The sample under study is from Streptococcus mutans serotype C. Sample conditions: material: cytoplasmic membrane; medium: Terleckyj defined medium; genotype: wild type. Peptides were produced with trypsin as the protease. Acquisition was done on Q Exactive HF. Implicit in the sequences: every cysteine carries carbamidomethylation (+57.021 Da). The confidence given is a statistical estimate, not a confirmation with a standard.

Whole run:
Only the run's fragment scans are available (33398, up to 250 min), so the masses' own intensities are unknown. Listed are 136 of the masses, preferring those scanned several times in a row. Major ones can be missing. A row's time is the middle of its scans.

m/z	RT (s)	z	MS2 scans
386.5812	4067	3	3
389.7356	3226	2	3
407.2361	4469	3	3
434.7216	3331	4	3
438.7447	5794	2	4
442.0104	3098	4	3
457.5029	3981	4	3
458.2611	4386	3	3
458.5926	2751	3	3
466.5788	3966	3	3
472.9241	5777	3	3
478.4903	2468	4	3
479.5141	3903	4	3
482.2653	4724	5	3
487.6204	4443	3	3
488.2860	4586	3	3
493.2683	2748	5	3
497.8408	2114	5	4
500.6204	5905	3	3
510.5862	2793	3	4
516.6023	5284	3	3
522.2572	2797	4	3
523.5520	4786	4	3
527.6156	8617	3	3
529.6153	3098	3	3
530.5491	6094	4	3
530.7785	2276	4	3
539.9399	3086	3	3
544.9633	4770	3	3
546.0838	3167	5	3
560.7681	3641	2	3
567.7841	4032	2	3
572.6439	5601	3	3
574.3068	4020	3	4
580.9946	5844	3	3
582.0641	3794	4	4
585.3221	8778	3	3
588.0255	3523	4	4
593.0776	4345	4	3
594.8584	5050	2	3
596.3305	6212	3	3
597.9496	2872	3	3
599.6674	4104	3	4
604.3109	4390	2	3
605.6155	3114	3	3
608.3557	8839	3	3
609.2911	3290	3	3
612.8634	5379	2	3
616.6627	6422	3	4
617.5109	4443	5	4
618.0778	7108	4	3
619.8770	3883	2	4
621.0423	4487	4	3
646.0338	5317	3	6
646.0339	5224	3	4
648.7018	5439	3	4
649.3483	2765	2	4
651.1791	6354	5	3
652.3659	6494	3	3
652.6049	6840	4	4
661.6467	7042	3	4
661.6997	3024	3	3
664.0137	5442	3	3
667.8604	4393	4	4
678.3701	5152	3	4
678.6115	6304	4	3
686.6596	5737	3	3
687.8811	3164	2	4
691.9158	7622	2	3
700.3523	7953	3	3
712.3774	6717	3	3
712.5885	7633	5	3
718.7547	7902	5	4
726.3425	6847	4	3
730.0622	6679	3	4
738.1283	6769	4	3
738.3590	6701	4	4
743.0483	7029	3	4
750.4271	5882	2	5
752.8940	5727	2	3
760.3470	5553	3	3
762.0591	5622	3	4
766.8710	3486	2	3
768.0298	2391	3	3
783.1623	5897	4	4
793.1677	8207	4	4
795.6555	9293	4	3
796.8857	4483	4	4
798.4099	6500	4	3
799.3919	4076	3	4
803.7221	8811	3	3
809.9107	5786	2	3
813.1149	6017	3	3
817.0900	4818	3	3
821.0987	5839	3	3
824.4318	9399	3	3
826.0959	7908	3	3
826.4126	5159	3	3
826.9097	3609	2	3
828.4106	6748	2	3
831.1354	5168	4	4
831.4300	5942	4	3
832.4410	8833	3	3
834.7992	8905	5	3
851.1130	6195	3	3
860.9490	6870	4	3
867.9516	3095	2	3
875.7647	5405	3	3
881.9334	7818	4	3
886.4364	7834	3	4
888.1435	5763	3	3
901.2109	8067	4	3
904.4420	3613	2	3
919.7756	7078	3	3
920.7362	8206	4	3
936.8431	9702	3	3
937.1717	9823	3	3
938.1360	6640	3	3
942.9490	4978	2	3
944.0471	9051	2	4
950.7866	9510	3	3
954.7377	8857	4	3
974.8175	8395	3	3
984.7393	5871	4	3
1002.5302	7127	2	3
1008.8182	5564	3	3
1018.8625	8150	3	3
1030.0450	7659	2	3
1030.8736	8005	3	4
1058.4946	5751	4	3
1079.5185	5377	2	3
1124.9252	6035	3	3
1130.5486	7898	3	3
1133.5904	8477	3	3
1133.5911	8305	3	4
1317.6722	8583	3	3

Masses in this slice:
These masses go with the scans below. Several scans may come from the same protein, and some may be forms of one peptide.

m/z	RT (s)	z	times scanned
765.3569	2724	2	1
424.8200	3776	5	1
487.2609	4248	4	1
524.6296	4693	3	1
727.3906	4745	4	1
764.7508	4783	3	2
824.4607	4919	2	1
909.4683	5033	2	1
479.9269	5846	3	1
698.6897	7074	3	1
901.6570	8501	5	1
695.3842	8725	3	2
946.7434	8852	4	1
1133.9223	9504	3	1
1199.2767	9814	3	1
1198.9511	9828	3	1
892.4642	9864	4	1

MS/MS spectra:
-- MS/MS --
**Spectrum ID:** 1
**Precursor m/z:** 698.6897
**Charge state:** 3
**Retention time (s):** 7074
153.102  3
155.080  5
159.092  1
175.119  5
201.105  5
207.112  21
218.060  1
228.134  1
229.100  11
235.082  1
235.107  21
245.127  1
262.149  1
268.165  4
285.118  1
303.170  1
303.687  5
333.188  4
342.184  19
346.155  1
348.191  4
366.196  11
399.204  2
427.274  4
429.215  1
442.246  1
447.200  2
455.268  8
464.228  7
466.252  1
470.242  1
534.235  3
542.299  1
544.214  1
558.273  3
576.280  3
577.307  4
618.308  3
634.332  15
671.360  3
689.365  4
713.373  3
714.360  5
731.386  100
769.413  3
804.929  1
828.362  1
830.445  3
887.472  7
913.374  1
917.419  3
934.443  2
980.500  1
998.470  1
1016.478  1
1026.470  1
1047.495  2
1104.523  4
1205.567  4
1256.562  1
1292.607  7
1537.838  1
Proposed sequence: SFIPMLISTGCGVPGIMASR, 99%
Fragment annotation: 155.080 [internal PG] | 175.119 [y_1] | 201.105 [internal PM-CO] | 207.112 [a_2] | 218.060 [internal GC] | 229.100 [internal PM] | 235.107 [b_2] | 245.127 [y_2-NH3] | 262.149 [y_2] | 268.165 [internal PGI] | 333.188 [y_3] | 342.184 [internal IPM] | 348.191 [b_3] | 366.196 [y_7++] | 399.204 [internal PGIM] | 447.200 [y_4-NH3] | 455.268 [internal IPML] | 464.228 [y_4] | 470.242 [internal PGIMA] | 542.299 [internal PMLIS] | 558.273 [b_5-H2O] | 576.280 [b_5] | 577.307 [y_5] | 634.332 [y_6] | 671.360 [b_6-H2O] | 689.365 [b_6] | 713.373 [y_7-H2O] | 714.360 [y_7-NH3] | 731.386 [y_7] | 830.445 [y_8] | 887.472 [y_9] | 1047.495 [y_10] | 1104.523 [y_11] | 1205.567 [y_12] | 1292.607 [y_13]

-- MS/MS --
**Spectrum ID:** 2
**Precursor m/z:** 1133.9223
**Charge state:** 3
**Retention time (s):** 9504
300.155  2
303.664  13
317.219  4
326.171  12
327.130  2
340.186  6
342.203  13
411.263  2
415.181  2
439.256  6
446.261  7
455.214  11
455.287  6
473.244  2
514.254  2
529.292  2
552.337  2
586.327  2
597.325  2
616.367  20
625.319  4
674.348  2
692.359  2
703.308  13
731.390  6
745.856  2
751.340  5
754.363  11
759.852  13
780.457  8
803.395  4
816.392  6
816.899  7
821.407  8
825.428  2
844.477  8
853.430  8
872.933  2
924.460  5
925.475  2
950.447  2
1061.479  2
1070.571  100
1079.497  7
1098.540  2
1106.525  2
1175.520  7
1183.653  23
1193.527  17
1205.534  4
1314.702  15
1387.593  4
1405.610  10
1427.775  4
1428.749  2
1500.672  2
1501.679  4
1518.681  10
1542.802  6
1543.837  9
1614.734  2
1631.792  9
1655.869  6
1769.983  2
Proposed sequence: EALSKYEEENPDLIILDLMLPELDGLEVAK, 99%
Fragment annotation: 300.155 [internal GLE] | 317.219 [y_3] | 326.171 [internal PDL] | 327.130 [internal NPD] | 340.186 [internal LPE] | 342.203 [internal DLI] | 415.181 [internal ELDG] | 439.256 [internal PDLI] | 446.261 [y_4] | 455.214 [internal PELD] | 455.287 [internal DLII] | 473.244 [internal LDLM] | 529.292 [b_5] | 552.337 [internal PDLII] | 616.367 [y_6] | 625.319 [internal PELDGL] | 674.348 [b_6-H2O] | 692.359 [b_6] | 703.308 [b_12++] | 731.390 [y_7] | 751.340 [b_13-NH3++] | 759.852 [b_13++] | 803.395 [b_7-H2O] | 816.392 [b_14++] | 816.899 [b_14++ iso1] | 821.407 [b_7] | 844.477 [y_8] | 872.933 [b_15++] | 950.447 [b_8] | 1061.479 [b_9-H2O] | 1070.571 [y_10] | 1079.497 [b_9] | 1175.520 [b_10-H2O] | 1183.653 [y_11] | 1193.527 [b_10] | 1314.702 [y_12] | 1387.593 [b_12-H2O] | 1405.610 [b_12] | 1427.775 [y_13] | 1500.672 [b_13-H2O] | 1501.679 [b_13-NH3] | 1518.681 [b_13] | 1542.802 [y_14] | 1614.734 [b_14-NH3] | 1631.792 [b_14] | 1655.869 [y_15]

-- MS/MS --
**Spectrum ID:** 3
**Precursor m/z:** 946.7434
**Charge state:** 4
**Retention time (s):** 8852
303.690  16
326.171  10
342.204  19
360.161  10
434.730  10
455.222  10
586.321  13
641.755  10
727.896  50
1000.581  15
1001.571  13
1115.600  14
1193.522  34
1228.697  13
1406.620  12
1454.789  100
Compared with scan 2, the neutral mass is about 384.20 Da heavier. Recurring here: scan 2's b_10. Shifted by that mass: that scan's y_6 to 1000.581 (y_9 here), y_7 to 1115.600 (y_10 here), y_8 to 1228.697 (y_11 here), y_10 to 1454.789 (y_13 here).
Proposed sequence: EALSKYEEENPDLIILDLMLPELDGLEVAKEVR, 60%
Fragment annotation: 326.171 [internal PDL] | 342.204 [internal DLI] | 360.161 [internal DLM] | 727.896 [y_13++] | 1000.581 [y_9] | 1115.600 [y_10] | 1193.522 [b_10] | 1228.697 [y_11] | 1454.789 [y_13]

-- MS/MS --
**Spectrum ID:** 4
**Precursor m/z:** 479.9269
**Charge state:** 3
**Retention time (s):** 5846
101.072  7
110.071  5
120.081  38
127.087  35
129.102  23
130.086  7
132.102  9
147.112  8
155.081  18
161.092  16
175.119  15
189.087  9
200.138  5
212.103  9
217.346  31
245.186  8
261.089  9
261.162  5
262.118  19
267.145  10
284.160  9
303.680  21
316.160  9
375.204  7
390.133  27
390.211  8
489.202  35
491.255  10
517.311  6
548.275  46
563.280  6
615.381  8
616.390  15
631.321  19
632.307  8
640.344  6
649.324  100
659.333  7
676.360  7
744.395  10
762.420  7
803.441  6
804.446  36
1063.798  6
Proposed sequence: TSLFNLLTGTSQR, 99%
Fragment annotation: 101.072 [imm(Q)] | 120.081 [imm(F)] | 161.092 [a_2] | 175.119 [y_1] | 189.087 [b_2] | 262.118 [internal FN] | 284.160 [b_3-H2O] | 316.160 [y_6-H2O++] | 375.204 [internal LFN] | 390.211 [y_3] | 491.255 [y_4] | 548.275 [y_5] | 563.280 [b_5] | 631.321 [y_6-H2O] | 649.324 [y_6] | 659.333 [b_6-NH3] | 676.360 [b_6] | 744.395 [y_7-H2O]

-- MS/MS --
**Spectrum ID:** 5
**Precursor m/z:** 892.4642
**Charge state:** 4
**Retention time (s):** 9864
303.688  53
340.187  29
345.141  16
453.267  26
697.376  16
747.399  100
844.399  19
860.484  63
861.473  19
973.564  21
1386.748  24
Proposed sequence: TENIESAVAEENASGIPEIIIGDLQILPDAFVAK, 60%
Fragment annotation: 340.187 [internal IPE] | 345.141 [b_3] | 453.267 [internal IPEI] | 747.399 [y_7] | 844.399 [b_8] | 860.484 [y_8] | 973.564 [y_9] | 1386.748 [y_13]

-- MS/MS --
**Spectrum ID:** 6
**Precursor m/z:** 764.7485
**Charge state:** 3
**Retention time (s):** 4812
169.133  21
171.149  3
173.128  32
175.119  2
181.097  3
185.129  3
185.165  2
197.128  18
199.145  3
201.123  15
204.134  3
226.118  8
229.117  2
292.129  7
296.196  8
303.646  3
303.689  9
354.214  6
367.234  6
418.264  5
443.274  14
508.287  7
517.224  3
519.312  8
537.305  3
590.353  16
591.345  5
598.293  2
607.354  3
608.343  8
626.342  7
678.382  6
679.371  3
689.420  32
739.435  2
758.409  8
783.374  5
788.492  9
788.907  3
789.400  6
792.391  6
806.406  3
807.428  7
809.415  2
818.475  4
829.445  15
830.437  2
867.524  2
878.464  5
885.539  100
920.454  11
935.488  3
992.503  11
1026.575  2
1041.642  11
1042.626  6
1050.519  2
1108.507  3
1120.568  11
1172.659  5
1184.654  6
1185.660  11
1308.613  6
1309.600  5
Proposed sequence: SINSDKLAYQMGVPVVATSALK, 99%
Fragment annotation: 169.133 [internal VP-CO] | 171.149 [internal VV-CO] | 173.128 [a_2] | 185.129 [internal LA] | 197.128 [internal VP] | 199.145 [internal VV] | 201.123 [b_2] | 292.129 [internal YQ] | 296.196 [internal VPV] | 367.234 [internal PVVA] | 418.264 [y_4] | 443.274 [y_9++] | 517.224 [b_5] | 519.312 [y_5] | 590.353 [y_6] | 689.420 [y_7] | 758.409 [b_7] | 788.492 [y_8] | 829.445 [b_8] | 867.524 [y_9-H2O] | 878.464 [b_17-H2O++] | 885.539 [y_9] | 992.503 [b_9] | 1041.642 [y_11] | 1120.568 [b_10] | 1172.659 [y_12] | 1308.613 [b_12]

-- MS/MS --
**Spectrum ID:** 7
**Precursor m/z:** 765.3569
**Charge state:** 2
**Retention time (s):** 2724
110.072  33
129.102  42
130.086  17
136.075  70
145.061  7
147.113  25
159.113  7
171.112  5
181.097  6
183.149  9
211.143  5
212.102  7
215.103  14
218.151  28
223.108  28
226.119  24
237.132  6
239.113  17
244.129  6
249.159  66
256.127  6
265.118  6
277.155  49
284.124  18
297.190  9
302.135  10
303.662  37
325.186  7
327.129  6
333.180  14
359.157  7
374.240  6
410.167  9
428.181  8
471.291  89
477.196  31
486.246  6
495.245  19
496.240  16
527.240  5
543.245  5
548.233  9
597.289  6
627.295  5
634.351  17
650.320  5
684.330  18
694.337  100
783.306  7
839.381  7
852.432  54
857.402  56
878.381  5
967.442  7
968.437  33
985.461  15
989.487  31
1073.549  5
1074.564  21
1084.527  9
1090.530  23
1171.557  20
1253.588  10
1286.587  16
Proposed sequence: GSVDSVQYPTYDAK, 99%
Fragment annotation: 129.102 [y_1-H2O] | 130.086 [y_1-NH3] | 136.075 [imm(Y)] | 145.061 [b_2] | 147.113 [y_1] | 215.103 [internal VD] | 218.151 [y_2] | 226.119 [b_3-H2O] | 244.129 [b_3] | 265.118 [internal TY] | 284.124 [internal SVD-H2O] | 302.135 [internal SVD] | 333.180 [y_3] | 359.157 [b_4] | 428.181 [b_5-H2O] | 477.196 [internal PTYD] | 496.240 [y_4] | 527.240 [b_6-H2O] | 548.233 [internal PTYDA] | 597.289 [y_5] | 684.330 [y_12-H2O++] | 694.337 [y_6] | 839.381 [y_7-H2O] | 857.402 [y_7] | 967.442 [y_8-H2O] | 968.437 [y_8-NH3] | 985.461 [y_8] | 1084.527 [y_9] | 1171.557 [y_10] | 1286.587 [y_11]

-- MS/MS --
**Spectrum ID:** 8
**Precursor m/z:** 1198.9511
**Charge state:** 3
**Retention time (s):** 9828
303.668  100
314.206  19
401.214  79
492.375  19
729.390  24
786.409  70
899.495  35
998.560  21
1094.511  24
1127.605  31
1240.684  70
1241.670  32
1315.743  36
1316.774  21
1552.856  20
Proposed sequence: GSVDSVQYPTYDAKFEAAIAQIIEVLGQTVPER, 90%
Fragment annotation: 401.214 [y_3] | 729.390 [y_6] | 786.409 [y_7] | 899.495 [y_8] | 998.560 [y_9] | 1127.605 [y_10] | 1240.684 [y_11] | 1552.856 [y_14]

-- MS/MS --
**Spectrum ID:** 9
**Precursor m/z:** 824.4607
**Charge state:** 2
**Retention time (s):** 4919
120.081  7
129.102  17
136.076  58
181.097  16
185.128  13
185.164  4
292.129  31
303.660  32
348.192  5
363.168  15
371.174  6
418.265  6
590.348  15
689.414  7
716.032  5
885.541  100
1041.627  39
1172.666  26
Compared with scan 6, the neutral mass is about 644.32 Da lighter. The peaks in common include scan 6's y_4, y_6, y_7, y_9, y_11 and y_12. Shifted by that mass: scan 6's b_8 to 185.128 (b_2 here), b_9 to 348.192 (b_3 here).
Proposed sequence: LAYQMGVPVVATSALK, 99%
Fragment annotation: 129.102 [y_1-H2O] | 136.076 [imm(Y)] | 185.128 [b_2] | 292.129 [internal YQ] | 348.192 [b_3] | 363.168 [internal AYQ] | 418.265 [y_4] | 590.348 [y_6] | 689.414 [y_7] | 885.541 [y_9] | 1041.627 [y_11] | 1172.666 [y_12]

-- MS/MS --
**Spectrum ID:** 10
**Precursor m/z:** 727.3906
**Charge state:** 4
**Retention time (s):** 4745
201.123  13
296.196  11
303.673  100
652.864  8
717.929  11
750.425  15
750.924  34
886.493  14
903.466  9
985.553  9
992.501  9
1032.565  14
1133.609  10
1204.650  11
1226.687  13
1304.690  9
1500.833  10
Against scan 6, the neutral mass is about 614.31 Da heavier. Shared peaks include that scan's b_2 and b_9. Moved by the same mass, divided by the ion's charge: that scan's y_4 to 1032.565 (y_10 here), y_5 to 1133.609 (y_11 here), y_6 to 1204.650 (y_12 here), y_9++ to 750.425 (y_15++ here).
Proposed sequence: SINSDKLAYQMGVPVVATSALKNTGVDK, 60%
Fragment annotation: 201.123 [b_2] | 296.196 [internal VPV] | 750.425 [y_15++] | 992.501 [b_9] | 1032.565 [y_10] | 1133.609 [y_11] | 1204.650 [y_12]

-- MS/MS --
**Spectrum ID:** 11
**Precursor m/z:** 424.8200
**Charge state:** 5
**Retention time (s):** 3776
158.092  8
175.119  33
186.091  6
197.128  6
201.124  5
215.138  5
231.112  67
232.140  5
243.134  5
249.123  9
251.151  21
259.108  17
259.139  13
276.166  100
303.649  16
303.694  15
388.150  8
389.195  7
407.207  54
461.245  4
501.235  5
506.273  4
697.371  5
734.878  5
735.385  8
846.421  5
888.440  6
Proposed sequence: EFELLHHLATHTGQVMTR, 60%
Fragment annotation: 158.092 [y_1-NH3] | 175.119 [y_1] | 215.138 [internal EL-CO] | 243.134 [internal EL] | 249.123 [a_2] | 251.151 [internal LH] | 259.108 [b_2-H2O] | 259.139 [y_2-NH3] | 276.166 [y_2] | 388.150 [b_3-H2O] | 389.195 [y_3-H2O] | 407.207 [y_3] | 501.235 [b_4-H2O] | 506.273 [y_4] | 734.878 [b_13-H2O++] | 735.385 [b_13-H2O++ iso1] | 888.440 [b_7-H2O]

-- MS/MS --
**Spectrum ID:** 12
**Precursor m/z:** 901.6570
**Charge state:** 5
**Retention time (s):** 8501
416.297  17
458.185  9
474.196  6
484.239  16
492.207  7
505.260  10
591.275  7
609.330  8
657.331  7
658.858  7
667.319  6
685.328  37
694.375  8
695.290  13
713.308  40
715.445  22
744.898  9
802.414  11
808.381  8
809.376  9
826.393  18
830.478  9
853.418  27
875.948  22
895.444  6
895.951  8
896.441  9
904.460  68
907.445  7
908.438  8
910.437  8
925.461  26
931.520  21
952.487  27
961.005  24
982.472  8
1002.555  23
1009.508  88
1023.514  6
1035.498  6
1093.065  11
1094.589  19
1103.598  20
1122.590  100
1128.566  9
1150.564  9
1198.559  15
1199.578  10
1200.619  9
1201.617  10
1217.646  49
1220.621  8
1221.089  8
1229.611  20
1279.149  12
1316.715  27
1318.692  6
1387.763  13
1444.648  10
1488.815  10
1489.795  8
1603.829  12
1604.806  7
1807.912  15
Proposed sequence: LTEHGFPAVGLPGTIDNDIVGTDYTIGFDTAVNTATDALDKIR, 90%
Fragment annotation: 416.297 [y_3] | 458.185 [internal IDND] | 484.239 [internal PGTID] | 505.260 [b_10++] | 609.330 [y_11++] | 657.331 [a_6] | 658.858 [y_12++] | 667.319 [b_6-H2O] | 685.328 [b_6] | 694.375 [y_13++] | 715.445 [y_6] | 744.898 [y_14++] | 802.414 [y_15++] | 830.478 [y_7] | 853.418 [b_8] | 875.948 [y_16++] | 895.444 [y_17-H2O++] | 895.951 [y_17-NH3++] | 904.460 [y_17++] | 931.520 [y_8] | 952.487 [b_9] | 961.005 [y_18++] | 1002.555 [y_9] | 1009.508 [b_10] | 1093.065 [y_20++] | 1103.598 [y_10] | 1122.590 [b_11] | 1150.564 [y_21++] | 1200.619 [y_11-NH3] | 1201.617 [b_12-H2O] | 1217.646 [y_11] | 1221.089 [y_23-NH3++] | 1229.611 [y_23++] | 1279.149 [y_24++] | 1316.715 [y_12] | 1387.763 [y_13] | 1488.815 [y_14] | 1603.829 [y_15] | 1807.912 [y_17]

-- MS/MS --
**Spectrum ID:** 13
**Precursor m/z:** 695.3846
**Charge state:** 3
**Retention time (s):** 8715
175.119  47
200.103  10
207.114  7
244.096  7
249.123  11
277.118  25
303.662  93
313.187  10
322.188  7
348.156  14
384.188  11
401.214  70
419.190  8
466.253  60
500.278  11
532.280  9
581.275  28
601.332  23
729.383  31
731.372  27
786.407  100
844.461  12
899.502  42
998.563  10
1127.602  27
Against scan 8, the neutral mass is about 1510.70 Da lighter. Recurring here: scan 8's y_3, y_6, y_7, y_8, y_9 and y_10.
Proposed sequence: FEAAIAQIIEVLGQTVPER, 99%
Fragment annotation: 175.119 [y_1] | 200.103 [internal AQ] | 249.123 [a_2] | 277.118 [b_2] | 313.187 [internal IAQ] | 348.156 [b_3] | 384.188 [y_3-NH3] | 401.214 [y_3] | 419.190 [b_4] | 500.278 [y_4] | 532.280 [b_5] | 601.332 [y_5] | 729.383 [y_6] | 731.372 [b_7] | 786.407 [y_7] | 844.461 [b_8] | 899.502 [y_8] | 998.563 [y_9] | 1127.602 [y_10]

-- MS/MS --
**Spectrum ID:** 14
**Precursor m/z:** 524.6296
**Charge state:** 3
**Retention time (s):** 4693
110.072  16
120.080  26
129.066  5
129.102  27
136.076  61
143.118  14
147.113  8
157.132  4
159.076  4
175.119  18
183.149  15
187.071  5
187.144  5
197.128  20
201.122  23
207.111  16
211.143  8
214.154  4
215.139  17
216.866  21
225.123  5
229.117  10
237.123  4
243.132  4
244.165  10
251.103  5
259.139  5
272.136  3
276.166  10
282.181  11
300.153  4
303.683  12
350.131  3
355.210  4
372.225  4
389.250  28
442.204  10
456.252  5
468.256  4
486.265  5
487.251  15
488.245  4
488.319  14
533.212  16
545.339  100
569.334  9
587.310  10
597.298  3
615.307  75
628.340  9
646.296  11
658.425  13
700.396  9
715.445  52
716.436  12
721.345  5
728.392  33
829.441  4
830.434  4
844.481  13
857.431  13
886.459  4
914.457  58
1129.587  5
Proposed sequence: RDLTELEGLGVLTR, 99%
Fragment annotation: 159.076 [internal EG-CO] | 175.119 [y_1] | 187.071 [internal EG] | 187.144 [internal LT-CO] | 197.128 [internal LT-H2O] | 201.122 [internal DL-CO] | 215.139 [internal LT] | 225.123 [internal EL-H2O] | 229.117 [internal DL] | 243.132 [internal EL] | 259.139 [y_2-NH3] | 272.136 [b_2] | 276.166 [y_2] | 300.153 [internal LEG] | 372.225 [y_3-NH3] | 389.250 [y_3] | 468.256 [b_4-H2O] | 486.265 [b_4] | 488.319 [y_4] | 545.339 [y_5] | 587.310 [a_5] | 597.298 [b_5-H2O] | 615.307 [b_5] | 658.425 [y_6] | 700.396 [a_6] | 715.445 [y_7] | 728.392 [b_6] | 829.441 [a_7] | 844.481 [y_8] | 857.431 [b_7] | 886.459 [a_8] | 914.457 [b_8]

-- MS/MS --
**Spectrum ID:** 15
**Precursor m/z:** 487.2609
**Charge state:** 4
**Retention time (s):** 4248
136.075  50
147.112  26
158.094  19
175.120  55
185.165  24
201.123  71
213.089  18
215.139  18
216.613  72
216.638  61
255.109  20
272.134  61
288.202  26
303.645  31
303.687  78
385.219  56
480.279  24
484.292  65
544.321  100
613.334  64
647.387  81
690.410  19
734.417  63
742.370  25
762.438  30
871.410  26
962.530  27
Proposed sequence: DRLVEEELDLSPFQKK, 99%
Fragment annotation: 147.112 [y_1] | 201.123 [internal LS] | 255.109 [b_2-NH3] | 272.134 [b_2] | 385.219 [b_3] | 484.292 [b_4] | 613.334 [b_5] | 647.387 [y_5] | 734.417 [y_6] | 742.370 [b_6] | 871.410 [b_7] | 962.530 [y_8]

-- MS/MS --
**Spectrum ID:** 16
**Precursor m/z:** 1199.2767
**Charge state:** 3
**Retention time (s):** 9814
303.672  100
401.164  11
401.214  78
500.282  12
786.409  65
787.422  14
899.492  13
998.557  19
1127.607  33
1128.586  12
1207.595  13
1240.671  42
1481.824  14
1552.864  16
Proposed sequence: GSVDSVQYPTYDAKFEAAIAQIIEVLGQTVPER via the M+1 peak, 55%; else GSVDSVQ(+0.98)YPTYDAKFEAAIAQIIEVLGQTVPER, 35%
Either deamidation, or the instrument picked a heavier isotope.
Fragment annotation under the best match: 401.214 [y_3] | 500.282 [y_4] | 786.409 [y_7] | 899.492 [y_8] | 998.557 [y_9] | 1127.607 [y_10] | 1240.671 [y_11] | 1481.824 [y_13] | 1552.864 [y_14]

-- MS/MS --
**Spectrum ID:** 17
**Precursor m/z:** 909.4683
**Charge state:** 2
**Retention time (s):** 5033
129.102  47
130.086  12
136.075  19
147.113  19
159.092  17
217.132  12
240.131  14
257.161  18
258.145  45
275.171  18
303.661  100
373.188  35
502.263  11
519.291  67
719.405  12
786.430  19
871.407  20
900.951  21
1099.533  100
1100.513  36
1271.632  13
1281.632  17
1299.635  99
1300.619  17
Relative to scan 15, this peptide measures about 128.09 Da lighter. The peaks in common include that scan's b_7 and y_1. Shifted by that mass: scan 15's y_5 to 519.291 (y_4 here).
Proposed sequence: DRLVEEELDLSPFQK, 90%
Fragment annotation: 129.102 [y_1-H2O] | 130.086 [y_1-NH3] | 147.113 [y_1] | 257.161 [y_2-H2O] | 258.145 [y_2-NH3] | 275.171 [y_2] | 373.188 [internal PFQ] | 502.263 [y_4-NH3] | 519.291 [y_4] | 719.405 [y_6] | 871.407 [b_7] | 900.951 [parent-NH3++] | 1099.533 [b_9] | 1281.632 [b_11-H2O] | 1299.635 [b_11]

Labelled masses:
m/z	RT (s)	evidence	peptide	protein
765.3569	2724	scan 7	GSVDSVQYPTYDAK	feoB
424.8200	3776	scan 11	EFELLHHLATHTGQVMTR (uncertain)	covR, if the peptide is right
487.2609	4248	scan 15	DRLVEEELDLSPFQKK	feoB
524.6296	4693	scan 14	RDLTELEGLGVLTR	lacR
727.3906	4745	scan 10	SINSDKLAYQMGVPVVATSALKNTGVDK (uncertain)	feoB, if the peptide is right
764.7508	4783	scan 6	SINSDKLAYQMGVPVVATSALK	feoB
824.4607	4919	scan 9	LAYQMGVPVVATSALK	feoB
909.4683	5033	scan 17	DRLVEEELDLSPFQK	feoB
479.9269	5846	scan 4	TSLFNLLTGTSQR	feoB
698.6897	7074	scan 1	SFIPMLISTGCGVPGIMASR	feoB
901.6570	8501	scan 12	LTEHGFPAVGLPGTIDNDIVGTDYTIGFDTAVNTATDALDKIR	-
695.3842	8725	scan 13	FEAAIAQIIEVLGQTVPER	feoB
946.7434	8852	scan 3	EALSKYEEENPDLIILDLMLPELDGLEVAKEVR (uncertain)	covR, if the peptide is right
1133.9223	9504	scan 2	EALSKYEEENPDLIILDLMLPELDGLEVAK	covR
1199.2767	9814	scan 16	GSVDSVQYPTYDAKFEAAIAQIIEVLGQTVPER via the M+1 peak (uncertain)	feoB
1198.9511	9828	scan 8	GSVDSVQYPTYDAKFEAAIAQIIEVLGQTVPER	feoB
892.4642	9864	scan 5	TENIESAVAEENASGIPEIIIGDLQILPDAFVAK (uncertain)	covR, if the peptide is right

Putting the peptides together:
- Scans 1, 4, 6, 7, 8, 9, 13, 15, 16 and 17: 9 peptides of Ferrous iron transport protein B (feoB, Q8DVC3). These scans cover residues 15-27, 124-145, 162-194, 207-222 and 394-413 of its 716 residues. Scan 10 may belong here too.